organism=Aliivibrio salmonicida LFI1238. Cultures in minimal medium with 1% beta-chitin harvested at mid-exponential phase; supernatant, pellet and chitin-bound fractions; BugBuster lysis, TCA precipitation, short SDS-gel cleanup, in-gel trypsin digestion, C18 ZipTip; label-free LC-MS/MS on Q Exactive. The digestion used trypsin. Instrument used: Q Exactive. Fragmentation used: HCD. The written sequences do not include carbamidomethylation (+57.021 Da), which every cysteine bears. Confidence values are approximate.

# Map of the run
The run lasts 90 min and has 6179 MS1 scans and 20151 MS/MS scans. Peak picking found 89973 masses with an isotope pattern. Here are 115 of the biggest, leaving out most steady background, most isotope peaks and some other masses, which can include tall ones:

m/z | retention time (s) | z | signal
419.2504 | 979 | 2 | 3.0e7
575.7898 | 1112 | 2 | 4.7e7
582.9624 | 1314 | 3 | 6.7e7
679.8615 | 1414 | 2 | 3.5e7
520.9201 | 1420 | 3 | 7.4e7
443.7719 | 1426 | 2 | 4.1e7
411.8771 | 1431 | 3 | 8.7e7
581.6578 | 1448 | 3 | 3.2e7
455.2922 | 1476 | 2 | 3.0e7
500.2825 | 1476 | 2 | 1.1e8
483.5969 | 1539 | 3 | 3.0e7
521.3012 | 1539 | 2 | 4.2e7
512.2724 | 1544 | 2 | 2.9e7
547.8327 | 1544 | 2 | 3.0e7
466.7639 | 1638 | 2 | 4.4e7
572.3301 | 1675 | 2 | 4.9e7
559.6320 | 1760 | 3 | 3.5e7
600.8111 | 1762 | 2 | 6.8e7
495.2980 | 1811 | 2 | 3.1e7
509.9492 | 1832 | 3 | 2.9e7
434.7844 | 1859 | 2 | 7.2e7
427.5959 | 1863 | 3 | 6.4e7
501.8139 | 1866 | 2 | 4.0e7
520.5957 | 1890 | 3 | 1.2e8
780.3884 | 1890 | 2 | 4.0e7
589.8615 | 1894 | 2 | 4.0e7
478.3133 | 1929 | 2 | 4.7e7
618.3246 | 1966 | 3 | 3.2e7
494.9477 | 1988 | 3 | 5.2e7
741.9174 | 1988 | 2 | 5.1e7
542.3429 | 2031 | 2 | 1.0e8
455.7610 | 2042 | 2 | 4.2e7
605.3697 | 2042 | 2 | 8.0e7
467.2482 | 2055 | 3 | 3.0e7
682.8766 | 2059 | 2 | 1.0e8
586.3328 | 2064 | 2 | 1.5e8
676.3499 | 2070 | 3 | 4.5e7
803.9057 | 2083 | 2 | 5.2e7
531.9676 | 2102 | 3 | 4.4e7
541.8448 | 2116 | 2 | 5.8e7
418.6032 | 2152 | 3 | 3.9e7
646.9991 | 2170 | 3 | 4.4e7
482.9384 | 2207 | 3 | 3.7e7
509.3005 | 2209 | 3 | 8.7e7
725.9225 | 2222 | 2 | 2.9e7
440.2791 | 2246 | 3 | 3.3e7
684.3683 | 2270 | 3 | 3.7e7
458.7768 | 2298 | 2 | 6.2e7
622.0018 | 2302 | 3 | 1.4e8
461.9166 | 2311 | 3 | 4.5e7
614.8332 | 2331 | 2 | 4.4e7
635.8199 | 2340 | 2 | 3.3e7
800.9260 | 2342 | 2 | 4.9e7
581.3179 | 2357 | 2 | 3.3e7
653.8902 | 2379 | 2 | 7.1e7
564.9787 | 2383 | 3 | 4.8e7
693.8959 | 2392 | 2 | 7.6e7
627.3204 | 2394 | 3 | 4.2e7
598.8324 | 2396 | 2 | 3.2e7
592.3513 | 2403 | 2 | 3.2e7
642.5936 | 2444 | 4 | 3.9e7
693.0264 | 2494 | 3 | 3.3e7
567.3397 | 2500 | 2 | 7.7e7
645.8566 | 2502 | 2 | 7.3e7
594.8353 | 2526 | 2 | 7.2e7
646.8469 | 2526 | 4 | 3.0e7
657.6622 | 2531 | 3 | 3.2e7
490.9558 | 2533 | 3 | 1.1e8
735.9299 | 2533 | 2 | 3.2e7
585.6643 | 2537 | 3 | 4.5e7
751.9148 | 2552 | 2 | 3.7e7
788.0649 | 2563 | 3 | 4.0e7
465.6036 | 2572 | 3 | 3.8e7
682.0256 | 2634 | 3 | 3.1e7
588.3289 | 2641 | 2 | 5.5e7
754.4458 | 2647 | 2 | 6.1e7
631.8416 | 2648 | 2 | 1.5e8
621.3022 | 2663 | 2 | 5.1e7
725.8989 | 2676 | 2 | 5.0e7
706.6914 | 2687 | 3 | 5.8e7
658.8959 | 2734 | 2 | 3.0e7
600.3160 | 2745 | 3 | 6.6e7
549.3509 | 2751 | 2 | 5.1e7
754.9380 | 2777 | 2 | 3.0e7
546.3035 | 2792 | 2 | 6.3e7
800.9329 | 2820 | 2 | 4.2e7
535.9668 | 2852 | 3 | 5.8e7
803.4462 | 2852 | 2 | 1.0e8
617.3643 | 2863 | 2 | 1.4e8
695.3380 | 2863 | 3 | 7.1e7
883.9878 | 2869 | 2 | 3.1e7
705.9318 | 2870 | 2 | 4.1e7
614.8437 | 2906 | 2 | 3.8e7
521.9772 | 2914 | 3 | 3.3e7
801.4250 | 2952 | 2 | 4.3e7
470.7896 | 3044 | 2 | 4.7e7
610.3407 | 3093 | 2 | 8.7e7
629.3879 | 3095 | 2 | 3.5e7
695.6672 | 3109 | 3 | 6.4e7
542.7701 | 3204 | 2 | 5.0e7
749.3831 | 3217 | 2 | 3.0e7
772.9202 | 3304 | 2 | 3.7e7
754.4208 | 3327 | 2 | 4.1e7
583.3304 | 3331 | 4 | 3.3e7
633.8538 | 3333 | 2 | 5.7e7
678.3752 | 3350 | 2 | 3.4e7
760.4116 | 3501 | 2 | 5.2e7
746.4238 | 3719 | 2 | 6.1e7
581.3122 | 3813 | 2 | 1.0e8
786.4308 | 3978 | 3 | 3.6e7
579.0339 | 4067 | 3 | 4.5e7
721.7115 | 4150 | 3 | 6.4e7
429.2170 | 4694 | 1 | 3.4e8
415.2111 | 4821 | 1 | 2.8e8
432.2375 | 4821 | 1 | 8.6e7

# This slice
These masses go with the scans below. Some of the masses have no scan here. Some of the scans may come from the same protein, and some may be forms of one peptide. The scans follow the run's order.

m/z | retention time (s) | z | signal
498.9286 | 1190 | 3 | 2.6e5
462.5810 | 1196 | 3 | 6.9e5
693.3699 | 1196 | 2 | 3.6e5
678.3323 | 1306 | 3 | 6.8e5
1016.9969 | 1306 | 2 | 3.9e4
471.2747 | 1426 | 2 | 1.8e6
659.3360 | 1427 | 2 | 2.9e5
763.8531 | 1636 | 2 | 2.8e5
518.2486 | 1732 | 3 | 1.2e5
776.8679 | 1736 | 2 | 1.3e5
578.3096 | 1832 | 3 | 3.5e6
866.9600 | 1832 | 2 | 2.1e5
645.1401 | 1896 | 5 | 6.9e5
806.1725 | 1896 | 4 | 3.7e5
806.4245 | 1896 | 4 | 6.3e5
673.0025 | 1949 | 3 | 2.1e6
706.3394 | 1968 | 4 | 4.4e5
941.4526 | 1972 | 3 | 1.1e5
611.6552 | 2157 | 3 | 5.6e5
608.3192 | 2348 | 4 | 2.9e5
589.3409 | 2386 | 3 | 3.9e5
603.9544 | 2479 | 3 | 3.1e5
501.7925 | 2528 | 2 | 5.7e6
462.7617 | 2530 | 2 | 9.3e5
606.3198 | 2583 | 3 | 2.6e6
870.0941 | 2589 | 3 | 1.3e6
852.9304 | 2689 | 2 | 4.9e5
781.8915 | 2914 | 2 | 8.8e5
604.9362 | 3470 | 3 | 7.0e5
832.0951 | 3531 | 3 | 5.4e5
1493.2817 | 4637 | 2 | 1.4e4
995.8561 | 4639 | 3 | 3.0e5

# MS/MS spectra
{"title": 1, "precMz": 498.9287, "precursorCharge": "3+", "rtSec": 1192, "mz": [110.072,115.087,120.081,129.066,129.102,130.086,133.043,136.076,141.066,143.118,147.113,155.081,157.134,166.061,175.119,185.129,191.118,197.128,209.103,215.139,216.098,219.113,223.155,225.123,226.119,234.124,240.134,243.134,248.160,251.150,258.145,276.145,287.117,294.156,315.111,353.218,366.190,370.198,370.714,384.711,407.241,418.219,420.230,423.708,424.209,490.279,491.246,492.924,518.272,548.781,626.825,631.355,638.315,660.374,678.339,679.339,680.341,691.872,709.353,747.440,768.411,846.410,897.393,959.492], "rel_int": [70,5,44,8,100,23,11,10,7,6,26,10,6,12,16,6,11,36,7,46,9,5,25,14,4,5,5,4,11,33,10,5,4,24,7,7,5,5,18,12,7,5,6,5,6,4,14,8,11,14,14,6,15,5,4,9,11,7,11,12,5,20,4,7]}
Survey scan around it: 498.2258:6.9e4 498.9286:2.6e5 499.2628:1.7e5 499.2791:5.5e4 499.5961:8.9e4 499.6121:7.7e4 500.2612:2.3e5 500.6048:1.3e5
Top hit: ELGVHIHAFSQEK
Estimated confidence: 0.99
From: Phosphatase (yidA, B6EQW3)
Peak annotations:
- 110.072: imm H
- 120.081: imm F
- 129.102: y1-H2O
- 130.086: y1-NH3
- 147.113: y1
- 191.118: internal AF-CO
- 209.103: internal HA
- 215.139: a2
- 216.098: internal SQ
- 219.113: internal AF
- 223.155: internal HI-CO
- 225.123: b2-H2O
- 243.134: b2
- 251.150: internal HI
- 258.145: y2-H2O
- 294.156: internal GVH
- 384.711: b7-H2O²⁺
- 407.241: internal LGVH
- 418.219: y11³⁺
- 420.230: b8-H2O²⁺
- 423.708: y7²⁺
- 491.246: y4
- 492.924: prec-H2O³⁺
- 518.272: b5-H2O
- 548.781: y9²⁺
- 626.825: y11²⁺
- 631.355: b6-H2O
- 638.315: y5
- 709.353: y6
- 768.411: b7-H2O
- 846.410: y7
- 959.492: y8

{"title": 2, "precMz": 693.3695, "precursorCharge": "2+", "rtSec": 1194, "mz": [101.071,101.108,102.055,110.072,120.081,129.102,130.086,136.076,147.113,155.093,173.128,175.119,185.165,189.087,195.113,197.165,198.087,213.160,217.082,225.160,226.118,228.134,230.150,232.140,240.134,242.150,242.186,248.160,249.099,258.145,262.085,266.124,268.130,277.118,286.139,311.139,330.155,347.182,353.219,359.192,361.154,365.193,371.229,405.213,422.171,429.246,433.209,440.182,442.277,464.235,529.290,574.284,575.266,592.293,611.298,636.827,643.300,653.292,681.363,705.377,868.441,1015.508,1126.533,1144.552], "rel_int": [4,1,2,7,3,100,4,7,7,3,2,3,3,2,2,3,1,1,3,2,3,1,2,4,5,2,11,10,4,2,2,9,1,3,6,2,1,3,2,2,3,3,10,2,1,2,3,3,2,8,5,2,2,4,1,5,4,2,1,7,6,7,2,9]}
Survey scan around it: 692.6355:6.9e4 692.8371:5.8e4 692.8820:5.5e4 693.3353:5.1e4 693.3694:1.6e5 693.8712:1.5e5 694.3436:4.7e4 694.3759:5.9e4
Top hit: LKEFYLQSETK
Estimated confidence: 0.99
From: Methyl-accepting chemotaxis protein (VSAL_I1636, B6EMD7)
Peak annotations:
- 101.071: imm Q
- 101.108: imm K
- 102.055: imm E
- 120.081: imm F
- 129.102: y1-H2O
- 130.086: y1-NH3
- 136.076: imm Y
- 147.113: y1
- 225.160: b2-NH3
- 230.150: y2-H2O
- 242.186: b2
- 248.160: y2
- 353.219: b3-H2O
- 359.192: y3-H2O
- 371.229: b3
- 405.213: internal KEF
- 422.171: internal EFY-H2O
- 440.182: internal EFY
- 464.235: y4
- 574.284: y5-H2O
- 575.266: y5-NH3
- 592.293: y5
- 636.827: y10²⁺
- 681.363: b5
- 705.377: y6
- 868.441: y7
- 1015.508: y8
- 1126.533: y9-H2O
- 1144.552: y9

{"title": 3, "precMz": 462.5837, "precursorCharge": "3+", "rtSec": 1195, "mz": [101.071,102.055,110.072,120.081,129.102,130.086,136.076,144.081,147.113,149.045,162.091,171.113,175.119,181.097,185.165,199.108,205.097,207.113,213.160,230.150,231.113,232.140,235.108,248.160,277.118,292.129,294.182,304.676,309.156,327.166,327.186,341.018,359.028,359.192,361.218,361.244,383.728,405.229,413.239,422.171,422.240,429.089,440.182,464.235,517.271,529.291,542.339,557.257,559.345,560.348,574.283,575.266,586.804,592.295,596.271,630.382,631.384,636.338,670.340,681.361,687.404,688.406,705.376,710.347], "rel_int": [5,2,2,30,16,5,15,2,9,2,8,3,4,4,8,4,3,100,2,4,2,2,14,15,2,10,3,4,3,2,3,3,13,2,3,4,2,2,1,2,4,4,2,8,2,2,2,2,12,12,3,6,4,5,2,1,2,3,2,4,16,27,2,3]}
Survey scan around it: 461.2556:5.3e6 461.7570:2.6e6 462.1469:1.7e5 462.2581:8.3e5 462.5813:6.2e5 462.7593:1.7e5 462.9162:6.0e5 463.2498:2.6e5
Same neutral mass as scan 2, in a different charge state and at about the same time. Recurring here: that scan's b5, y1, y2, y4, y5 and y6.
Top hit: LKEFYLQSETK
Estimated confidence: 0.99
From: Methyl-accepting chemotaxis protein (VSAL_I1636, B6EMD7)
Peak annotations:
- 101.071: imm Q
- 102.055: imm E
- 120.081: imm F
- 129.102: y1-H2O
- 130.086: y1-NH3
- 136.076: imm Y
- 147.113: y1
- 230.150: y2-H2O
- 248.160: y2
- 359.192: y3-H2O
- 422.171: internal EFY-H2O
- 440.182: internal EFY
- 464.235: y4
- 574.283: y5-H2O
- 575.266: y5-NH3
- 592.295: y5
- 681.361: b5
- 705.376: y6
Likely interfering peptide: SFGAPTITK, 2+, precursor 461.26. Ions: b2 235.108, b3 292.129, y3 361.244, y5 559.345, y6 630.382, y7 687.404

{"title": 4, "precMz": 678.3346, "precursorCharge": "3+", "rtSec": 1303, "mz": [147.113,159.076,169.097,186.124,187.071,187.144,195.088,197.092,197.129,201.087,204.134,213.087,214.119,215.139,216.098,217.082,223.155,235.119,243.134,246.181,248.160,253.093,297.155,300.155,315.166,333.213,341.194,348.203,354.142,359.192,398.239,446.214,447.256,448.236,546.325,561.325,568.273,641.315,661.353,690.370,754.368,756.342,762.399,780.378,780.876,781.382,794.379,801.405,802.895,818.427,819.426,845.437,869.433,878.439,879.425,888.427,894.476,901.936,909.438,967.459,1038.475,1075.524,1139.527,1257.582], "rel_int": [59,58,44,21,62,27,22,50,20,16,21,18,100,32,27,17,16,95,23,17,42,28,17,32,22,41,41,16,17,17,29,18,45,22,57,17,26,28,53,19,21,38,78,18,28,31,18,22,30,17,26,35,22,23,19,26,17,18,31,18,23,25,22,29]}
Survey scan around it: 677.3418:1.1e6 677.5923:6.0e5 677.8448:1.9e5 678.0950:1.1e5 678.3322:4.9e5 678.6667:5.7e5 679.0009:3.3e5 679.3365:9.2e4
Top hit: VNTIDHTLTEM[Oxidation]TDVNSVK
Estimated confidence: 0.99
From: Methyl-accepting chemotaxis protein (VSAL_I1636, B6EMD7)
Peak annotations:
- 147.113: y1
- 186.124: a2
- 197.092: b2-NH3
- 214.119: b2
- 246.181: y2
- 297.155: b3-H2O
- 315.166: b3
- 333.213: y3
- 354.142: internal DHT
- 446.214: y8-H2O²⁺
- 447.256: y4
- 546.325: y5
- 661.353: y6
- 762.399: y7
- 781.382: b7
- 845.437: y8-CH4SO
- 894.476: b8
- 901.936: y16-NH3²⁺
- 909.438: y8
- 967.459: y17²⁺
- 1038.475: y9
- 1075.524: y10-CH4SO
- 1139.527: y10
Likely interfering peptide: DALEPHISAETLDYHHGK, 3+, precursor 678.33. Ions: b2 187.071, y2 204.134, b3 300.155, y3 341.194, y5 641.315, y6 756.342, y11 1257.582

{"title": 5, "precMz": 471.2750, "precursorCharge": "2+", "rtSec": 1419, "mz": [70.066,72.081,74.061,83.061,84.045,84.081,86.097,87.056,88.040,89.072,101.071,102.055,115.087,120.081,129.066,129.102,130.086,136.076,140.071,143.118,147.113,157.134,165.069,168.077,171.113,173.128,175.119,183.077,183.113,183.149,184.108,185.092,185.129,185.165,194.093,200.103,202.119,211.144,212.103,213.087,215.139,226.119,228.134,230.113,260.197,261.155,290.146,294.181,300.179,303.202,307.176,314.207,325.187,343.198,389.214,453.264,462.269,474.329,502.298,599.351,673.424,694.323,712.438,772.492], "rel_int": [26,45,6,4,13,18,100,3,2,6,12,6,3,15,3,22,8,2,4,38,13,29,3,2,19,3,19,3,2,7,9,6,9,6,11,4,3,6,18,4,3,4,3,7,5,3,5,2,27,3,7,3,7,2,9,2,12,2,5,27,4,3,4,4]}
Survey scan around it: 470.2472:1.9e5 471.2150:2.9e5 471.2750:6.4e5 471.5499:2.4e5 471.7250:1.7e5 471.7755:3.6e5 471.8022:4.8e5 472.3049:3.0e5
Top hit: QTLPLVDR
Estimated confidence: 0.99
From: Methyl-accepting chemotaxis protein (VSAL_I1636, B6EMD7)
Peak annotations:
- 70.066: imm P
- 72.081: imm V
- 74.061: imm T
- 84.045: imm Q-NH3
- 86.097: imm L/I
- 88.040: imm D
- 101.071: a1
- 175.119: y1
- 183.149: internal LP-CO
- 202.119: a2
- 211.144: internal LP
- 212.103: b2-H2O
- 213.087: b2-NH3
- 215.139: internal TL
- 230.113: b2
- 290.146: y2
- 300.179: y5²⁺
- 325.187: b3-H2O
- 343.198: b3
- 389.214: y3
- 462.269: prec-H2O²⁺
- 502.298: y4
- 599.351: y5
- 712.438: y6

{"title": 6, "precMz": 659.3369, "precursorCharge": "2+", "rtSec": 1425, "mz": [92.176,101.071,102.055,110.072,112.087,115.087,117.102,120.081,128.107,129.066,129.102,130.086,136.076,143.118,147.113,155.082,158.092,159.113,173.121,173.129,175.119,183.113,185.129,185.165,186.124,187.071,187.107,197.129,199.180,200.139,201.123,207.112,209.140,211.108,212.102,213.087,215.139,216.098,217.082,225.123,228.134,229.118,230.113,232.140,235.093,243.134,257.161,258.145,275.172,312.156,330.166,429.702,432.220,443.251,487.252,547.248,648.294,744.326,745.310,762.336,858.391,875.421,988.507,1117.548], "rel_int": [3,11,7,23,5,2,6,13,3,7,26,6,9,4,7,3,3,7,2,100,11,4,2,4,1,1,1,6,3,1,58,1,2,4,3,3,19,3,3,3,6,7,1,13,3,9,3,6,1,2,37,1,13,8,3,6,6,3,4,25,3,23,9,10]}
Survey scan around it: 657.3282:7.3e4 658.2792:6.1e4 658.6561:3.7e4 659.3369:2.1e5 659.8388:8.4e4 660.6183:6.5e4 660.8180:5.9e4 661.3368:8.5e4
Top hit: TVEILNTDAEGR
Estimated confidence: 0.99
From: Peptidase B (Aminopeptidase B) (pepB, B6EGY2)
Peak annotations:
- 102.055: imm E
- 112.087: imm R-NH3
- 158.092: y1-NH3
- 173.129: a2
- 175.119: y1
- 183.113: b2-H2O
- 187.071: internal DA
- 200.139: internal LN-CO
- 201.123: b2
- 211.108: internal VE-H2O
- 215.139: internal EI-CO
- 216.098: internal NT
- 217.082: internal TD
- 225.123: internal EI-H2O
- 228.134: internal LN
- 229.118: internal VE
- 232.140: y2
- 243.134: internal EI
- 312.156: b3-H2O
- 330.166: b3
- 429.702: y8-NH3²⁺
- 432.220: y4
- 443.251: b4
- 547.248: y5
- 648.294: y6
- 744.326: y7-H2O
- 745.310: y7-NH3
- 762.336: y7
- 858.391: y8-NH3
- 875.421: y8
- 988.507: y9
- 1117.548: y10

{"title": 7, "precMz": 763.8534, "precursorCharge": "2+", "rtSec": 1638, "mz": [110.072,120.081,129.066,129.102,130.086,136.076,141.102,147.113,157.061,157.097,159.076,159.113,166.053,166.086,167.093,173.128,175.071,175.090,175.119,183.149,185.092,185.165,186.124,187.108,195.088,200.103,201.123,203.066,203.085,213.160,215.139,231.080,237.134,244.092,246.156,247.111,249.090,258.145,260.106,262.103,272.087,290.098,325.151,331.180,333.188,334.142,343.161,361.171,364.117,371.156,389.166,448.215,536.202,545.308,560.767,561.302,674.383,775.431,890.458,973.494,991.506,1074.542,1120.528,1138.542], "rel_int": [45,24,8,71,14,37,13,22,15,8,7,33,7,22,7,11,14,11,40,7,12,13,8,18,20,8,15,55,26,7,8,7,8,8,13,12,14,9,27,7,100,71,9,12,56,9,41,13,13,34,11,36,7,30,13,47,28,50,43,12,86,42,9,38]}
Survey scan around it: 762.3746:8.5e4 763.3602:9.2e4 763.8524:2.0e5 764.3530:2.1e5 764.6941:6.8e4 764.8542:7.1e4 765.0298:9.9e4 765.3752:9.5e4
Top hit: SDSVM[Oxidation]TDTILDSAR
Estimated confidence: 0.99
From: Methyl-accepting chemotaxis protein (VSAL_I1636, B6EMD7)
Peak annotations:
- 159.076: internal SA
- 159.113: internal SV-CO
- 175.071: a2
- 175.119: y1
- 187.108: internal SV
- 203.066: b2
- 215.139: internal TI
- 231.080: internal M[Oxidation]T-H2O
- 246.156: y2
- 247.111: internal VM[Oxidation]
- 249.090: internal M[Oxidation]T
- 262.103: a3
- 272.087: b3-H2O
- 290.098: b3
- 333.188: y3
- 334.142: internal SVM[Oxidation]
- 361.171: a4
- 364.117: internal M[Oxidation]TD
- 371.156: b4-H2O
- 389.166: b4
- 448.215: y4
- 536.202: b5
- 560.767: y10-H2O²⁺
- 561.302: y5
- 674.383: y6
- 775.431: y7
- 890.458: y8
- 973.494: y9-H2O
- 991.506: y9
- 1074.542: y10-CH4SO
- 1120.528: y10-H2O
- 1138.542: y10

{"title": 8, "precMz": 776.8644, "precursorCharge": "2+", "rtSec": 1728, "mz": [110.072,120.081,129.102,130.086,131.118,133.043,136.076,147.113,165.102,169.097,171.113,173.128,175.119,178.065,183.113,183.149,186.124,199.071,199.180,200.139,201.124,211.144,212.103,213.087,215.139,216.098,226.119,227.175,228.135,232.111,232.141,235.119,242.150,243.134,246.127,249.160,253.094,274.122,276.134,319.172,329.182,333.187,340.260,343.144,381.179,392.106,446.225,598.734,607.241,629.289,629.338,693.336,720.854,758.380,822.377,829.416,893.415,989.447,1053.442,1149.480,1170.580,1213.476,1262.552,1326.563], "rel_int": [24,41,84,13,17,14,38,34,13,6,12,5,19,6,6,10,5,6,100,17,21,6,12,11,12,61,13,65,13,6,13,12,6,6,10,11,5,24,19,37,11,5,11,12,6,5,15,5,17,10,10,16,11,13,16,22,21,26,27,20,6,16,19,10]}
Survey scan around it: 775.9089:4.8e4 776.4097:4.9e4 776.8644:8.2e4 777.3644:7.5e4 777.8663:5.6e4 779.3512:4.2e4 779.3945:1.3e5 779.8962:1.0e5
Top hit: LILCCAENM[Oxidation]ISGR
Estimated confidence: 0.90
From: Peptidase B (Aminopeptidase B) (pepB, B6EGY2)
Peak annotations:
- 133.043: imm C(cam)
- 175.119: y1
- 199.180: a2
- 227.175: b2
- 232.141: y2
- 319.172: y3
- 340.260: b3
- 392.106: internal CCA
- 598.734: y10-NH3²⁺
- 607.241: y10²⁺
- 629.338: y6-CH4SO
- 693.336: y6
- 758.380: y7-CH4SO
- 822.377: y7
- 829.416: y8-CH4SO
- 893.415: y8
- 989.447: y9-CH4SO
- 1053.442: y9
- 1149.480: y10-CH4SO
- 1213.476: y10
- 1326.563: y11

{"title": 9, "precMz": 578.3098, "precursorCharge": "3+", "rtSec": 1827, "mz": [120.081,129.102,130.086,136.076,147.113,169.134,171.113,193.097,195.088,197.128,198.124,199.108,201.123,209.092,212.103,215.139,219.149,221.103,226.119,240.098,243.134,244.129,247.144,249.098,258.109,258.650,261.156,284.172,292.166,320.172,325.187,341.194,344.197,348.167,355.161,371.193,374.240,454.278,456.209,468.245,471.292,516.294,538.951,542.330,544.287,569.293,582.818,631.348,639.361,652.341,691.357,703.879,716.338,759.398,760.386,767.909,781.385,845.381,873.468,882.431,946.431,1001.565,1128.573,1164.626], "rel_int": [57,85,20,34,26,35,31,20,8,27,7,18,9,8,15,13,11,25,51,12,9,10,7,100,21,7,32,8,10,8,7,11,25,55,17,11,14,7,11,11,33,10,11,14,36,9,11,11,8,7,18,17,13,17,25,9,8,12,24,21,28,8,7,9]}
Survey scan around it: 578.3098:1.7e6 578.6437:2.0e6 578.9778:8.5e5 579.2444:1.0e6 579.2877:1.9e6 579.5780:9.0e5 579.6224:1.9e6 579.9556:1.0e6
Top hit: TPQEIYKLEQEINK
Estimated confidence: 0.99
From: Methyl-accepting chemotaxis protein (VSAL_I1636, B6EMD7)
Peak annotations:
- 129.102: y1-H2O
- 130.086: y1-NH3
- 136.076: imm Y
- 147.113: y1
- 171.113: a2
- 199.108: b2
- 244.129: y2-NH3
- 261.156: y2
- 355.161: internal PQE
- 371.193: internal QEI
- 374.240: y3
- 456.209: b4
- 468.245: internal PQEI
- 569.293: b5
- 582.818: y9²⁺
- 639.361: y10²⁺
- 703.879: y11²⁺
- 759.398: y12-NH3²⁺
- 760.386: y6
- 767.909: y12²⁺
- 873.468: y7
- 1001.565: y8
- 1164.626: y9

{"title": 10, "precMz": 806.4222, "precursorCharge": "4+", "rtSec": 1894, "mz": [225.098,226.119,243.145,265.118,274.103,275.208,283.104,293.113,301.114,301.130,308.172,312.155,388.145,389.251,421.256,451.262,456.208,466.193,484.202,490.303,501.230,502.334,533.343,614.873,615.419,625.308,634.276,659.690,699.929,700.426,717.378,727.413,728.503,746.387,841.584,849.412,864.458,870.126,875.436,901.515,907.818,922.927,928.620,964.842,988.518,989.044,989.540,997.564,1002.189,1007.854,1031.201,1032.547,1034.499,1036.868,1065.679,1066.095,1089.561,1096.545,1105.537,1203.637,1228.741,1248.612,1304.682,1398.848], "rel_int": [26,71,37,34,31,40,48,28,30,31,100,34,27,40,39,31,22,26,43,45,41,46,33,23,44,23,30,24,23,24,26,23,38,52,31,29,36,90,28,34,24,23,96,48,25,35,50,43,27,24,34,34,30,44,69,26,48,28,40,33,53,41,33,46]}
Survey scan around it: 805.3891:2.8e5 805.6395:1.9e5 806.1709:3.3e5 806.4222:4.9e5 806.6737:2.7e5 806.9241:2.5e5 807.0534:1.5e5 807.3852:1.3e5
Top hit: ISEGNLSQDFHHSSNAVGIYHSLIILNKK selected as M+1
Estimated confidence: 0.95
From: Methyl-accepting chemotaxis protein (VSAL_I1636, B6EMD7)
Peak annotations:
- 225.098: internal HS
- 243.145: internal NK
- 274.103: internal SEG
- 275.208: y2
- 283.104: internal EGN-H2O
- 301.114: internal EGN
- 301.130: internal YH
- 312.155: b3-H2O
- 388.145: internal SEGN
- 389.251: y3
- 484.202: b5-NH3
- 501.230: b5
- 502.334: y4
- 533.343: y9²⁺
- 614.873: y10²⁺
- 615.419: y5
- 699.929: y12²⁺
- 700.426: y12²⁺ isotope
- 728.503: y6
- 841.584: y7
- 870.126: y23³⁺
- 907.818: y24³⁺
- 928.620: y8
- 964.842: y26³⁺
- 989.044: y18-NH3²⁺
- 989.540: y18-NH3²⁺ isotope
- 997.564: y18²⁺
- 1007.854: y27³⁺
- 1036.868: y28³⁺
- 1065.679: y9
- 1066.095: y19²⁺
- 1228.741: y10
- 1304.682: y23²⁺
- 1398.848: y12

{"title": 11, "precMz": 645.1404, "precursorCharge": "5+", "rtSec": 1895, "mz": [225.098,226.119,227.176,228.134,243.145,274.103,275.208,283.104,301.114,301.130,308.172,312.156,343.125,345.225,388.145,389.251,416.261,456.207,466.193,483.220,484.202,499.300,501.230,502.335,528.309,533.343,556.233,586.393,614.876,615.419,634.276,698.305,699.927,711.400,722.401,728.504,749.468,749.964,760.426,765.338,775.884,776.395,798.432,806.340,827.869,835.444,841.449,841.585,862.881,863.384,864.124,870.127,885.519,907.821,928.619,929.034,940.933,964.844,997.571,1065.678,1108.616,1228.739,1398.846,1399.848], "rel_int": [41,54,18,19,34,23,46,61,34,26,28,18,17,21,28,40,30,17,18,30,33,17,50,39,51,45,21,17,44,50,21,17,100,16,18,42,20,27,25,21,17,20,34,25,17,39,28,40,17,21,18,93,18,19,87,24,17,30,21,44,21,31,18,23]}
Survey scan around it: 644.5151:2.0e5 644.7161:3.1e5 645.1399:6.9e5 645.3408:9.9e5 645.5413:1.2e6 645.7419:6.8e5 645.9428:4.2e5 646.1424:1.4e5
Top hit: ISEGNLSQDFHHSSNAVGIYHSLIILNKK
Estimated confidence: 0.99
From: Methyl-accepting chemotaxis protein (VSAL_I1636, B6EMD7)
Peak annotations:
- 225.098: internal HS
- 227.176: internal LI
- 228.134: internal NL
- 243.145: internal NK
- 274.103: internal SEG
- 275.208: y2
- 283.104: internal EGN-H2O
- 301.114: internal EGN
- 301.130: internal YH
- 312.156: b3-H2O
- 388.145: internal SEGN
- 389.251: y3
- 483.220: b5-H2O
- 484.202: b5-NH3
- 501.230: b5
- 502.335: y4
- 533.343: y9²⁺
- 614.876: y10²⁺
- 615.419: y5
- 699.927: y12²⁺
- 728.504: y6
- 749.468: y13²⁺
- 749.964: y13²⁺ isotope
- 798.432: y21³⁺
- 841.585: y7
- 862.881: b16²⁺
- 863.384: b16²⁺ isotope
- 870.127: y23³⁺
- 885.519: y16²⁺
- 907.821: y24³⁺
- 928.619: y8
- 929.034: y17²⁺
- 940.933: b18²⁺
- 964.844: y26³⁺
- 997.571: y18²⁺
- 1065.678: y9
- 1228.739: y10
- 1398.846: y12
- 1399.848: y12 isotope

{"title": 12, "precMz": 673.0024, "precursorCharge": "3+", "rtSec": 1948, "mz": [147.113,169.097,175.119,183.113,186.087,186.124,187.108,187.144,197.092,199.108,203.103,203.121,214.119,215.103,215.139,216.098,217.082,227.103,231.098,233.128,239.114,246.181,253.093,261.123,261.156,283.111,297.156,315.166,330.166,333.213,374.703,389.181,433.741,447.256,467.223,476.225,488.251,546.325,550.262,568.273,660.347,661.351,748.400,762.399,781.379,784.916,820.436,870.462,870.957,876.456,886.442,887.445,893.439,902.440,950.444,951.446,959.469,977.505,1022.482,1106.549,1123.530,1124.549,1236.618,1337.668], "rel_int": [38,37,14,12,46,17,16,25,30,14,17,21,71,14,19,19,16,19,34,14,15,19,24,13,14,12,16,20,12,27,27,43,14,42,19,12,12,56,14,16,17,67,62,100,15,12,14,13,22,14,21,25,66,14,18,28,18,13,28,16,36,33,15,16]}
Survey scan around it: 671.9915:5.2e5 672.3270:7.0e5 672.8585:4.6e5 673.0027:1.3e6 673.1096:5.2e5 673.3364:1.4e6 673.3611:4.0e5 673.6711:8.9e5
Compared with scan 4, the neutral mass is about 16.00 Da lighter. The peaks in common include that scan's b7, y1, y2, y3, y4, y5, y6 and y7. Moved by the same mass, divided by the ion's charge: scan 4's y8 to 893.439, y9 to 1022.482, y10 to 1123.530, y17²⁺ to 959.469.
Top hit: VNTIDHTLTEMTDVNSVK
Estimated confidence: 0.99
From: Methyl-accepting chemotaxis protein (VSAL_I1636, B6EMD7)
Peak annotations:
- 147.113: y1
- 169.097: internal SV-H2O
- 186.124: a2
- 187.108: internal SV
- 187.144: internal TI-CO
- 197.092: b2-NH3
- 203.103: internal TE-CO
- 214.119: b2
- 215.103: internal DV
- 215.139: internal TI
- 216.098: internal NT
- 217.082: internal TD
- 231.098: internal TE
- 239.114: internal HT
- 246.181: y2
- 253.093: internal DH
- 297.156: b3-H2O
- 315.166: b3
- 330.166: internal TID
- 333.213: y3
- 447.256: y4
- 467.223: internal TIDH
- 546.325: y5
- 661.351: y6
- 762.399: y7
- 781.379: b7
- 876.456: b8-H2O
- 893.439: y8
- 902.440: y16²⁺
- 959.469: y17²⁺
- 977.505: b9-H2O
- 1022.482: y9
- 1106.549: b10-H2O
- 1123.530: y10
- 1124.549: b10
- 1236.618: y11
- 1337.668: y12

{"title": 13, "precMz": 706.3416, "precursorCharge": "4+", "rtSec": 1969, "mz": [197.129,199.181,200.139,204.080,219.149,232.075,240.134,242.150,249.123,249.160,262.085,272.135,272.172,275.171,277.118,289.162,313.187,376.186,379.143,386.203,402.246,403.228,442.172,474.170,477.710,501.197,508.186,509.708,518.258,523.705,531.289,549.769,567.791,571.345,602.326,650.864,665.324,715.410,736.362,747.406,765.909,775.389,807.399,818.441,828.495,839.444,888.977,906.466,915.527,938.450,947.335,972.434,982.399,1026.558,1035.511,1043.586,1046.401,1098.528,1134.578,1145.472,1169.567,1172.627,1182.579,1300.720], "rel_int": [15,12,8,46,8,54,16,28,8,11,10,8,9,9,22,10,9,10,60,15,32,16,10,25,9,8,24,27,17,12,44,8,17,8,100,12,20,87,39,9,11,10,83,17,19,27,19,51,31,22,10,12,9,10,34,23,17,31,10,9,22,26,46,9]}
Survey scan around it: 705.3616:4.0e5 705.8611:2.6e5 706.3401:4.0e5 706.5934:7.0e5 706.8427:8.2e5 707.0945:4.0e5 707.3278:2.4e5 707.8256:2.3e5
Top hit: M[Oxidation]NEM[Oxidation]HSQGVVFTEKEQSILAEINR
Estimated confidence: 0.99
From: Methyl-accepting chemotaxis protein (VSAL_I1636, B6EMD7)
Peak annotations:
- 262.085: b2
- 272.135: y2-NH3
- 289.162: y2
- 386.203: internal KEQ
- 402.246: y3
- 474.170: b8²⁺
- 523.705: b9²⁺
- 531.289: y4
- 602.326: y5
- 650.864: y11²⁺
- 715.410: y6
- 765.909: y13²⁺
- 828.495: y7
- 839.444: y14²⁺
- 888.977: y15²⁺
- 915.527: y8
- 947.335: b8
- 982.399: b9-CH4SO
- 1026.558: y9-NH3
- 1043.586: y9
- 1046.401: b9
- 1134.578: y20-NH3²⁺
- 1145.472: b10
- 1172.627: y10
- 1300.720: y11
Likely interfering peptide: CAFEVAAFDQGAK, 2+, precursor 707.33. Ions: b2 232.075, y3 275.171, b3 379.143, y4 403.228, b4 508.186, y5 518.258, y6 665.324, y7 736.362, y8 807.399, y9 906.466, y10 1035.511, y11 1182.579

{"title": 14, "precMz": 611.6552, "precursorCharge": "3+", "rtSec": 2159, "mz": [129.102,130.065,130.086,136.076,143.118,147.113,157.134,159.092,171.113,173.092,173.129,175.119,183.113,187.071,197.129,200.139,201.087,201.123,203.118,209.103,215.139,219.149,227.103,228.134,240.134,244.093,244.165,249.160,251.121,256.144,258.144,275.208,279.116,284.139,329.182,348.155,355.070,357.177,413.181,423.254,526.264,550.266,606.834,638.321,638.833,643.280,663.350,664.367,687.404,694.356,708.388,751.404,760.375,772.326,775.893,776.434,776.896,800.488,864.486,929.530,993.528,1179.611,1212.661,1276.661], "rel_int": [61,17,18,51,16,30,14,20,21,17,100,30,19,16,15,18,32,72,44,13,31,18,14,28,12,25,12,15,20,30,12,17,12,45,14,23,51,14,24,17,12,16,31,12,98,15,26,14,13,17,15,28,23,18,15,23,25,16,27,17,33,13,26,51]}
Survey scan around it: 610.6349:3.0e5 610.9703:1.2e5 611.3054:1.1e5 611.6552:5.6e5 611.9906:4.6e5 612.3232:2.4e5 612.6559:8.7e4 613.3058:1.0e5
Top hit: ISLGGEPWELSEM[Oxidation]IKK
Estimated confidence: 0.99
From: Methyl-accepting chemotaxis protein (VSAL_I1636, B6EMD7)
Peak annotations:
- 129.102: y1-H2O
- 130.086: y1-NH3
- 147.113: y1
- 159.092: imm W
- 173.129: a2
- 183.113: b2-H2O
- 201.123: b2
- 228.134: internal LGG
- 240.134: internal SLG-H2O
- 244.093: internal GGE
- 258.144: internal SLG
- 275.208: y2
- 357.177: internal LGGE
- 413.181: internal EPW
- 526.264: internal PWEL
- 606.834: y10-CH4SO²⁺
- 638.833: y10²⁺
- 664.367: y5
- 687.404: y6-CH4SO
- 694.356: y11-H2O²⁺
- 751.404: y6
- 760.375: y13²⁺
- 800.488: y7-CH4SO
- 864.486: y7
- 929.530: y8-CH4SO
- 993.528: y8
- 1179.611: y9
- 1212.661: y10-CH4SO
- 1276.661: y10
Likely interfering peptide: AEFVIISGAGMK, 2+, precursor 611.83. Ions: b2 201.087, b3 348.155, y6 550.266, y7 663.350, y8 776.434

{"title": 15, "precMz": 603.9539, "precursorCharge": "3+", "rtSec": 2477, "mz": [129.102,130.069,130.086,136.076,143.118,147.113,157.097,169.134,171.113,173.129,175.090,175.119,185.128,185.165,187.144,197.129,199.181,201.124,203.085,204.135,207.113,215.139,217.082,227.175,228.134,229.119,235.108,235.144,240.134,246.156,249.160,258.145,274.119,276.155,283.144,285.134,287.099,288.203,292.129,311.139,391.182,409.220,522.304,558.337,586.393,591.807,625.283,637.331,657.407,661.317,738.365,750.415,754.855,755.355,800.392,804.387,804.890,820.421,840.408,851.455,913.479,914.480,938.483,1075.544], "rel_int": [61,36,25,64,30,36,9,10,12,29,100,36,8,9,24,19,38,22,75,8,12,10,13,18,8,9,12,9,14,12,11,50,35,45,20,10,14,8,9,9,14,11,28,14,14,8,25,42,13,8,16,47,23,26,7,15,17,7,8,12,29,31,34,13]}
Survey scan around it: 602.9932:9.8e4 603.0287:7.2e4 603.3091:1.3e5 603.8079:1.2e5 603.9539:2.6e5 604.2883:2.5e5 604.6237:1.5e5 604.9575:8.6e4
Top hit: MAVGNDFHSLLSFDEK
Estimated confidence: 0.99
From: Peptidase B (Aminopeptidase B) (pepB, B6EGY2)
Peak annotations:
- 129.102: y1-H2O
- 130.069: y2-NH3²⁺
- 130.086: y1-NH3
- 147.113: y1
- 175.090: a2
- 203.085: b2
- 228.134: internal AVG
- 258.145: y2-H2O
- 276.155: y2
- 287.099: internal GND
- 391.182: y3
- 625.283: y5
- 738.365: y6
- 754.855: y13²⁺
- 755.355: y13²⁺ isotope
- 804.387: y14²⁺
- 804.890: y14²⁺ isotope
- 851.455: y7
- 938.483: y8
- 1075.544: y9
Likely interfering peptide: GSFYLDLYAR, 2+, precursor 602.80. Ions: y1 175.119, y2 246.156, b3 292.129, y3 409.220, y4 522.304, y5 637.331, y6 750.415, y7 913.479

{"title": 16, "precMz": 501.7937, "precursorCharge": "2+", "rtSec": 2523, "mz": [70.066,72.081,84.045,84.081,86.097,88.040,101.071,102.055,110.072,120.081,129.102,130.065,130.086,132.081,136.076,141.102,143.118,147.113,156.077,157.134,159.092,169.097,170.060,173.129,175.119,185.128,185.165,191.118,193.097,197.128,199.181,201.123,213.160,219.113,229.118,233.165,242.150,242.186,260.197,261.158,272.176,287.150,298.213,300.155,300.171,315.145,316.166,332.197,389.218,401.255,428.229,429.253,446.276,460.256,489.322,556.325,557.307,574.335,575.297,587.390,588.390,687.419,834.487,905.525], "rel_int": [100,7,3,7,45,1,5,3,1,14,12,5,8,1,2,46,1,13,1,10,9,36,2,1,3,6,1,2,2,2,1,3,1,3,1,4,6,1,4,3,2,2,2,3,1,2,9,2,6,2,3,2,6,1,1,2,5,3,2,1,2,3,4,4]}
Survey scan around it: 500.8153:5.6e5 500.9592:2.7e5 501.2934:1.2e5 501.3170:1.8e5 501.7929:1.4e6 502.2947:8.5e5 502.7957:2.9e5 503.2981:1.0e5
Top hit: PAFIQWLK
Estimated confidence: 0.99
From: Methyl-accepting chemotaxis protein (VSAL_I1636, B6EMD7)
Peak annotations:
- 70.066: imm P
- 84.045: imm Q-NH3
- 84.081: imm K-NH3
- 86.097: imm L/I
- 101.071: imm Q
- 120.081: imm F
- 129.102: y1-H2O
- 130.086: y1-NH3
- 141.102: a2
- 147.113: y1
- 159.092: imm W
- 169.097: b2
- 191.118: internal AF-CO
- 219.113: internal AF
- 233.165: internal FI-CO
- 242.150: internal IQ
- 242.186: y2-H2O
- 260.197: y2
- 261.158: internal FI
- 272.176: internal WL-CO
- 287.150: internal QW-CO
- 300.171: internal WL
- 315.145: internal QW
- 316.166: b3
- 332.197: internal AFI
- 389.218: internal FIQ
- 401.255: a4
- 428.229: internal IQW
- 429.253: b4
- 446.276: y3
- 460.256: internal AFIQ
- 556.325: y4-H2O
- 557.307: b5
- 574.335: y4
- 575.297: internal FIQW
- 687.419: y5
- 834.487: y6
- 905.525: y7

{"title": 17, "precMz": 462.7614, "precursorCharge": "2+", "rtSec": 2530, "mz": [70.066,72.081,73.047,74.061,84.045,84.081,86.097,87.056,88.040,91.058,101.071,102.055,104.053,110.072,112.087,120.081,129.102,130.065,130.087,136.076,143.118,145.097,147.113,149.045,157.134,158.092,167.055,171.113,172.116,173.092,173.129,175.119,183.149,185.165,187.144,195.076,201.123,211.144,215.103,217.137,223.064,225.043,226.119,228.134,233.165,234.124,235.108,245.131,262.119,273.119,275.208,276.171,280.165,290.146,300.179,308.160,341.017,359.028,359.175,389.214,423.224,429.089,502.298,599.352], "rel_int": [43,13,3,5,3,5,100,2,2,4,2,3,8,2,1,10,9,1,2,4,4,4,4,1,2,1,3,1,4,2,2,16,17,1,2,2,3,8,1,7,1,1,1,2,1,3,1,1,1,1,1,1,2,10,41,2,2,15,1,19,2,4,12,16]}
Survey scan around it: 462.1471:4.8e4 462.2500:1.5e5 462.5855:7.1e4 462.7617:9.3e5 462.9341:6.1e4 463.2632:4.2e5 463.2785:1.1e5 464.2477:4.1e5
Against scan 5, the neutral mass is about 17.03 Da lighter. Recurring here: scan 5's y1, y2, y3, y4, y5 and y5²⁺.
Top hit: [Gln->pyro-Glu]-QTLPLVDR
Estimated confidence: 0.99
From: Methyl-accepting chemotaxis protein (VSAL_I1636, B6EMD7)
Peak annotations:
- 70.066: imm P
- 72.081: imm V
- 74.061: imm T
- 84.045: a1
- 86.097: imm L/I
- 88.040: imm D
- 101.071: imm Q
- 112.087: imm R-NH3
- 158.092: y1-NH3
- 175.119: y1
- 183.149: internal LP-CO
- 195.076: b2-H2O
- 211.144: internal LP
- 215.103: internal VD
- 273.119: y2-NH3
- 290.146: y2
- 300.179: y5²⁺
- 308.160: b3-H2O
- 389.214: y3
- 423.224: b4
- 502.298: y4
- 599.352: y5

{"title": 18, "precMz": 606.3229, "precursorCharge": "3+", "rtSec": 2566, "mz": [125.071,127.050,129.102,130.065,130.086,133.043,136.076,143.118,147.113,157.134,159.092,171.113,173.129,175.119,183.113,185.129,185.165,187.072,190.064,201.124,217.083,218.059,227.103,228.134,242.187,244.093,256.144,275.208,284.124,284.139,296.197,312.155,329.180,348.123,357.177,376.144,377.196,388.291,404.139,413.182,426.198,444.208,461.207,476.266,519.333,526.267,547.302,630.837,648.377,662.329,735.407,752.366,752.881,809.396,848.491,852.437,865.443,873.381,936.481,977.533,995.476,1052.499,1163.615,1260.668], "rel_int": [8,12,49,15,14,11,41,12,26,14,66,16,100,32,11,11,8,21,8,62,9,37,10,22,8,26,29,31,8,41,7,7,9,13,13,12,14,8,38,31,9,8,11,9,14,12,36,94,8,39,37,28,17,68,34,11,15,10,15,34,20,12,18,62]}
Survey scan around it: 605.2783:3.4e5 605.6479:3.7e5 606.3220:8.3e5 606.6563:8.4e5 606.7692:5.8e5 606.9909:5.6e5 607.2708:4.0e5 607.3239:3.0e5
Relative to scan 14, the neutral mass is about 16.00 Da lighter. Shared peaks include that scan's b2, y1 and y2. Moved by the same mass: scan 14's y5 to 648.377, y6 to 735.407, y7 to 848.491, y8 to 977.533, y9 to 1163.615.
Top hit: ISLGGEPWELSEMIKK
Estimated confidence: 0.99
From: Methyl-accepting chemotaxis protein (VSAL_I1636, B6EMD7)
Peak annotations:
- 129.102: y1-H2O
- 130.086: y1-NH3
- 143.118: internal LG-CO
- 147.113: y1
- 159.092: imm W
- 171.113: internal LG
- 173.129: a2
- 183.113: b2-H2O
- 187.072: internal GE
- 201.124: b2
- 217.083: internal SE
- 227.103: internal EP
- 228.134: internal LGG
- 242.187: internal IK
- 244.093: internal GGE
- 256.144: internal PW-CO
- 275.208: y2
- 284.124: internal GEP
- 284.139: internal PW
- 296.197: b3-H2O
- 348.123: internal SEM
- 357.177: internal LGGE
- 388.291: y3
- 413.182: internal EPW
- 461.207: internal LSEM
- 519.333: y4
- 526.267: internal PWEL
- 630.837: y10²⁺
- 648.377: y5
- 735.407: y6
- 848.491: y7
- 852.437: y15²⁺
- 977.533: y8
- 1163.615: y9
- 1260.668: y10

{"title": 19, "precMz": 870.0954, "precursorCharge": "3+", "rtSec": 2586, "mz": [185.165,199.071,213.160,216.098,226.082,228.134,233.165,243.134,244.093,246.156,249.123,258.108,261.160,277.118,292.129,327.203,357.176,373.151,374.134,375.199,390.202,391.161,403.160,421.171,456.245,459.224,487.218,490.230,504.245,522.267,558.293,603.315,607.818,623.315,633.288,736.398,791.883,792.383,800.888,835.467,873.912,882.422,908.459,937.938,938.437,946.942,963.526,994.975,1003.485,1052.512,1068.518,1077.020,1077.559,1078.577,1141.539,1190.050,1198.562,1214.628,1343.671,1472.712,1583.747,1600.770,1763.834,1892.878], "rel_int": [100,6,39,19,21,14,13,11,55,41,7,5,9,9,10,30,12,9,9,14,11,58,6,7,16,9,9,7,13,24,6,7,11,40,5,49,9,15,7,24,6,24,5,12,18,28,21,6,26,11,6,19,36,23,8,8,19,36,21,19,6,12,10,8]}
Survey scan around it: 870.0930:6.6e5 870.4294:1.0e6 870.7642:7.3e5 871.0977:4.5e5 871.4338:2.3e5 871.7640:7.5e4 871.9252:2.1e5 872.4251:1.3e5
Top hit: VINEFIEYQEEHNQVLTFEAR
Estimated confidence: 0.99
From: Methyl-accepting chemotaxis protein (VSAL_I1636, B6EMD7)
Peak annotations:
- 185.165: a2
- 213.160: b2
- 216.098: internal NE-CO
- 226.082: internal NE-H2O
- 228.134: internal IN
- 233.165: internal FI-CO
- 243.134: internal IE
- 244.093: internal NE
- 246.156: y2
- 249.123: internal TF
- 258.108: internal QE
- 261.160: internal FI
- 277.118: internal EF
- 292.129: internal YQ
- 327.203: b3
- 357.176: internal INE
- 373.151: internal NEF-H2O
- 375.199: y3
- 390.202: internal EFI
- 391.161: internal NEF
- 403.160: internal EYQ-H2O
- 421.171: internal EYQ
- 456.245: b4
- 504.245: internal INEF
- 522.267: y4
- 603.315: b5
- 607.818: y10²⁺
- 623.315: y5
- 736.398: y6
- 791.883: y13-H2O²⁺
- 792.383: y13-NH3²⁺
- 800.888: y13²⁺
- 835.467: y7
- 873.912: y14-NH3²⁺
- 882.422: y14²⁺
- 937.938: y15-H2O²⁺
- 938.437: y15-NH3²⁺
- 946.942: y15²⁺
- 963.526: y8
- 994.975: y16-NH3²⁺
- 1003.485: y16²⁺
- 1077.020: y17²⁺
- 1077.559: y9
- 1141.539: y18²⁺
- 1190.050: y19-NH3²⁺
- 1198.562: y19²⁺
- 1214.628: y10
- 1343.671: y11
- 1472.712: y12
- 1583.747: y13-NH3
- 1600.770: y13
- 1763.834: y14
- 1892.878: y15

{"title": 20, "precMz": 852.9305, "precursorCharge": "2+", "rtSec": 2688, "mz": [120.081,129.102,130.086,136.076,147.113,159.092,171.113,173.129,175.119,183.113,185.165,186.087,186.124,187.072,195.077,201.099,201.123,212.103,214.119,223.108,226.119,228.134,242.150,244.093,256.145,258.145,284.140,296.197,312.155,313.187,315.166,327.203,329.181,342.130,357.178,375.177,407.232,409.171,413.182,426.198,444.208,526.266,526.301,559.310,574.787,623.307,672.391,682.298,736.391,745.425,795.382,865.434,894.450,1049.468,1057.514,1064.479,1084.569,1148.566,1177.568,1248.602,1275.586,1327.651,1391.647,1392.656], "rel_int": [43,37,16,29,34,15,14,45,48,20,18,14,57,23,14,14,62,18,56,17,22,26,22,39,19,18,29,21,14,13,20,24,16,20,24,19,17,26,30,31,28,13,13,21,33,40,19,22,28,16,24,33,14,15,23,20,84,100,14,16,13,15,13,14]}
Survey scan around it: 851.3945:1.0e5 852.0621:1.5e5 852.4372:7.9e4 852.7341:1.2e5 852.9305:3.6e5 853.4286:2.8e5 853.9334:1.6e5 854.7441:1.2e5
Against scan 14, this peptide measures about 128.10 Da lighter. Shared peaks include scan 14's b2 and y1. Moved by the same mass, divided by the ion's charge: that scan's y6 to 623.307 (y5 here), y7 to 736.391 (y6 here), y8 to 865.434 (y7 here), y10 to 1148.566 (y9 here), y10²⁺ to 574.787 (y9²⁺ here).
Top hit: ISLGGEPWELSEM[Oxidation]IK
Estimated confidence: 0.99
From: Methyl-accepting chemotaxis protein (VSAL_I1636, B6EMD7)
Peak annotations:
- 129.102: y1-H2O
- 130.086: y1-NH3
- 147.113: y1
- 159.092: imm W
- 173.129: a2
- 183.113: b2-H2O
- 201.123: b2
- 228.134: internal LGG
- 244.093: internal GGE
- 258.145: internal SLG
- 296.197: b3-H2O
- 315.166: internal SLGG
- 357.178: internal LGGE
- 407.232: y3
- 413.182: internal EPW
- 526.266: y8²⁺
- 559.310: y5-CH4SO
- 574.787: y9²⁺
- 623.307: y5
- 672.391: y6-CH4SO
- 736.391: y6
- 865.434: y7
- 1084.569: y9-CH4SO
- 1148.566: y9
- 1327.651: y12-CH4SO
- 1391.647: y12
- 1392.656: y12 isotope

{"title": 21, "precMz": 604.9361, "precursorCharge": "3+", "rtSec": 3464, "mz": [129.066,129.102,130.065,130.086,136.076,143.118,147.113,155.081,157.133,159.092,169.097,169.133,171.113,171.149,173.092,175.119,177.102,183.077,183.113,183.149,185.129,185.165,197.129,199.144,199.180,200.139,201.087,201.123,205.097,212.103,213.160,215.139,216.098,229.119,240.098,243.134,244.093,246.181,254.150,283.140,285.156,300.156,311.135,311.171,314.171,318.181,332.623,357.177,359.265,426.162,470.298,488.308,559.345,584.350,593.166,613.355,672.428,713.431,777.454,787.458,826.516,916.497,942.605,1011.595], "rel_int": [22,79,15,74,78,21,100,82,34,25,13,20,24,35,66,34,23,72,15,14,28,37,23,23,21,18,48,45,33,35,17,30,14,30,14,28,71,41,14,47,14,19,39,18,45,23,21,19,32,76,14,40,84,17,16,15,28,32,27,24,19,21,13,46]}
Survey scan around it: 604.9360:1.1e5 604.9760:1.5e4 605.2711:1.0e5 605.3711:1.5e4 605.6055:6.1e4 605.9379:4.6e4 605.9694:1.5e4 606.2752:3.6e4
Top hit: no confident match

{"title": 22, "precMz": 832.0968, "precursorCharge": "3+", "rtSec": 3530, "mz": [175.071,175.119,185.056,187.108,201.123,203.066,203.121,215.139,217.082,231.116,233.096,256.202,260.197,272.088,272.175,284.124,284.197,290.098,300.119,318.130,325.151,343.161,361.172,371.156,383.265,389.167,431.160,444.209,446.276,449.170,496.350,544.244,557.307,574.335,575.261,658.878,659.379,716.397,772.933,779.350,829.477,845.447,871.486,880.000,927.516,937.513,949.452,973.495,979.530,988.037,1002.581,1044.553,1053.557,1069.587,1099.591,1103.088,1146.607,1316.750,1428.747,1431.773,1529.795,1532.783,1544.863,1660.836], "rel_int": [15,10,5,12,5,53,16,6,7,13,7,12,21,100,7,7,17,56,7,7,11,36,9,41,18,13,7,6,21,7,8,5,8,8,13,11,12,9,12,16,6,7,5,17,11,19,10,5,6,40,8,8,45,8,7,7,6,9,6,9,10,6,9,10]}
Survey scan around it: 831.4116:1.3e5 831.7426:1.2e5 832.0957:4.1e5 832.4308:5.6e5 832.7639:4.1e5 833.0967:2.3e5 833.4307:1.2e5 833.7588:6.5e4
Against scan 16, the neutral mass is about 1491.70 Da heavier. Shared peaks include scan 16's y2, y3 and y4.
Top hit: SDSVMTDTILDSARPAFIQWLK
Estimated confidence: 0.99
From: Methyl-accepting chemotaxis protein (VSAL_I1636, B6EMD7)
Peak annotations:
- 175.071: a2
- 185.056: b2-H2O
- 187.108: internal SV
- 203.066: b2
- 203.121: internal VM-CO
- 215.139: internal TI
- 217.082: internal TD
- 231.116: internal VM
- 233.096: internal MT
- 260.197: y2
- 272.088: b3-H2O
- 290.098: b3
- 300.119: internal TDT-H2O
- 318.130: internal TDT
- 361.172: a4
- 371.156: b4-H2O
- 389.167: b4
- 446.276: y3
- 449.170: internal MTDT
- 557.307: y4-NH3
- 574.335: y4
- 658.878: y11²⁺
- 659.379: y11²⁺ isotope
- 716.397: y12²⁺
- 772.933: y13²⁺
- 829.477: y14²⁺
- 871.486: y15-NH3²⁺
- 880.000: y15²⁺
- 937.513: y16²⁺
- 979.530: y17-NH3²⁺
- 988.037: y17²⁺
- 1002.581: y8
- 1044.553: y18-H2O²⁺
- 1053.557: y18²⁺
- 1103.088: y19²⁺
- 1146.607: y20²⁺
- 1316.750: y11
- 1431.773: y12
- 1544.863: y13

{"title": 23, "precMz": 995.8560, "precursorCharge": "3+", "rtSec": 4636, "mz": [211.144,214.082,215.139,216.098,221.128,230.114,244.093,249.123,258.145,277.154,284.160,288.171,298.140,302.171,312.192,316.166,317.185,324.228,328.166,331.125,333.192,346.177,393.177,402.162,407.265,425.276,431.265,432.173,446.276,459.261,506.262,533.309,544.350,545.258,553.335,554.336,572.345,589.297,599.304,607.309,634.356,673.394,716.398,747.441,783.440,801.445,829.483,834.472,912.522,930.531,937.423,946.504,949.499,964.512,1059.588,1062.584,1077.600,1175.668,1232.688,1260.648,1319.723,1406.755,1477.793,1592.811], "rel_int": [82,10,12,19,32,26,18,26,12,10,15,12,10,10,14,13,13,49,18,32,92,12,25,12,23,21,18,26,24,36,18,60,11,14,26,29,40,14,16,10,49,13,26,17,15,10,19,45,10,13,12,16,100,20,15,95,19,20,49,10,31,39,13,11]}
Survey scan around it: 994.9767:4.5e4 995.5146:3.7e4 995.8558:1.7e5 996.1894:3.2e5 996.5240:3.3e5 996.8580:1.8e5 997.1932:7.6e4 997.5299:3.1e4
Top hit: FTPLITQYLTSQDASSGLLDSLTSLWK
Estimated confidence: 0.99
From: Membrane protein (VSAL_I0405, B6ELM7)
Peak annotations:
- 211.144: internal PL
- 215.139: internal IT
- 216.098: internal SQ
- 221.128: a2
- 230.114: internal TQ
- 244.093: internal QD
- 249.123: b2
- 258.145: internal SGL
- 277.154: internal YL
- 284.160: internal LTS-H2O
- 302.171: internal LTS
- 312.192: internal TPL
- 316.166: y2-NH3
- 324.228: internal PLI
- 328.166: b3-H2O
- 331.125: internal SQD
- 333.192: y2
- 346.177: b3
- 393.177: internal TQY
- 402.162: internal SQDA
- 425.276: internal TPLI
- 431.265: a4
- 432.173: internal TSQD
- 446.276: y3
- 459.261: b4
- 506.262: internal ITQY
- 533.309: y4
- 544.350: a5
- 553.335: internal PLITQ
- 554.336: b5-H2O
- 572.345: b5
- 634.356: y5
- 673.394: b6
- 716.398: internal PLITQY
- 747.441: y6
- 783.440: b7-H2O
- 801.445: b7
- 834.472: y7
- 946.504: b8-H2O
- 949.499: y8
- 964.512: b8
- 1059.588: b9-H2O
- 1062.584: y9
- 1077.600: b9
- 1175.668: y10
- 1232.688: y11
- 1319.723: y12
- 1406.755: y13
- 1477.793: y14
- 1592.811: y15

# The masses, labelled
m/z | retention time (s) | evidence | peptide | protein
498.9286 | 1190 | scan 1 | ELGVHIHAFSQEK | yidA
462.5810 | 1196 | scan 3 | LKEFYLQSETK | Methyl-accepting chemotaxis protein (B6EMD7)
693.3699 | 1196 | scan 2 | LKEFYLQSETK | Methyl-accepting chemotaxis protein (B6EMD7)
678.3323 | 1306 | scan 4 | VNTIDHTLTEM[Oxidation]TDVNSVK | Methyl-accepting chemotaxis protein (B6EMD7)
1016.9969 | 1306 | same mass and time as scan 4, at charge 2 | VNTIDHTLTEM[Oxidation]TDVNSVK | Methyl-accepting chemotaxis protein (B6EMD7)
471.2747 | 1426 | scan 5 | QTLPLVDR | Methyl-accepting chemotaxis protein (B6EMD7)
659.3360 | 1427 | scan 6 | TVEILNTDAEGR | pepB
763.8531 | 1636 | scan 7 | SDSVM[Oxidation]TDTILDSAR | Methyl-accepting chemotaxis protein (B6EMD7)
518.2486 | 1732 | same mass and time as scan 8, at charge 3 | LILCCAENM[Oxidation]ISGR | pepB
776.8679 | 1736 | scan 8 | LILCCAENM[Oxidation]ISGR | pepB
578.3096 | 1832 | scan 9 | TPQEIYKLEQEINK | Methyl-accepting chemotaxis protein (B6EMD7)
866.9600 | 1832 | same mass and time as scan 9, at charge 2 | TPQEIYKLEQEINK | Methyl-accepting chemotaxis protein (B6EMD7)
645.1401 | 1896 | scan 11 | ISEGNLSQDFHHSSNAVGIYHSLIILNKK | Methyl-accepting chemotaxis protein (B6EMD7)
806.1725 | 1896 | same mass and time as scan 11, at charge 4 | ISEGNLSQDFHHSSNAVGIYHSLIILNKK | Methyl-accepting chemotaxis protein (B6EMD7)
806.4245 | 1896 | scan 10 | ISEGNLSQDFHHSSNAVGIYHSLIILNKK selected as M+1 | Methyl-accepting chemotaxis protein (B6EMD7)
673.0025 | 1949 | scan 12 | VNTIDHTLTEMTDVNSVK | Methyl-accepting chemotaxis protein (B6EMD7)
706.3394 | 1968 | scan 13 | M[Oxidation]NEM[Oxidation]HSQGVVFTEKEQSILAEINR | Methyl-accepting chemotaxis protein (B6EMD7)
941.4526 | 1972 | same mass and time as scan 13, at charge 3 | M[Oxidation]NEM[Oxidation]HSQGVVFTEKEQSILAEINR | Methyl-accepting chemotaxis protein (B6EMD7)
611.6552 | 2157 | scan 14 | ISLGGEPWELSEM[Oxidation]IKK | Methyl-accepting chemotaxis protein (B6EMD7)
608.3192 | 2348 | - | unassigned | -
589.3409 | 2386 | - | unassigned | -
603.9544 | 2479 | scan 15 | MAVGNDFHSLLSFDEK | pepB
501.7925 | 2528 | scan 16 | PAFIQWLK | Methyl-accepting chemotaxis protein (B6EMD7)
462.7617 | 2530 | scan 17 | [Gln->pyro-Glu]-QTLPLVDR | Methyl-accepting chemotaxis protein (B6EMD7)
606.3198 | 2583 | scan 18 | ISLGGEPWELSEMIKK | Methyl-accepting chemotaxis protein (B6EMD7)
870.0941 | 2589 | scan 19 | VINEFIEYQEEHNQVLTFEAR | Methyl-accepting chemotaxis protein (B6EMD7)
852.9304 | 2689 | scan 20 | ISLGGEPWELSEM[Oxidation]IK | Methyl-accepting chemotaxis protein (B6EMD7)
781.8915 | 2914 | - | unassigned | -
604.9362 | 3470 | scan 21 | unassigned | -
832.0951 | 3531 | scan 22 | SDSVMTDTILDSARPAFIQWLK | Methyl-accepting chemotaxis protein (B6EMD7)
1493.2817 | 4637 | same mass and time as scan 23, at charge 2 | FTPLITQYLTSQDASSGLLDSLTSLWK | Membrane protein (B6ELM7)
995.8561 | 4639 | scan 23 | FTPLITQYLTSQDASSGLLDSLTSLWK | Membrane protein (B6ELM7)

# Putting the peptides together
- Scans 2, 3, 4, 5, 7, 9, 10, 11, 12, 13, 14, 16, 17, 18, 19, 20 and 22: 12 peptides of Methyl-accepting chemotaxis protein (VSAL_I1636, B6EMD7). These scans cover residues 35-52, 78-126, 130-137, 144-186 and 220-264 of its 547 residues.
- Scans 6, 8 and 15: 3 peptides of Peptidase B (Aminopeptidase B) (pepB, B6EGY2). These scans cover residues 244-256, 271-282 and 312-327 of its 428 residues.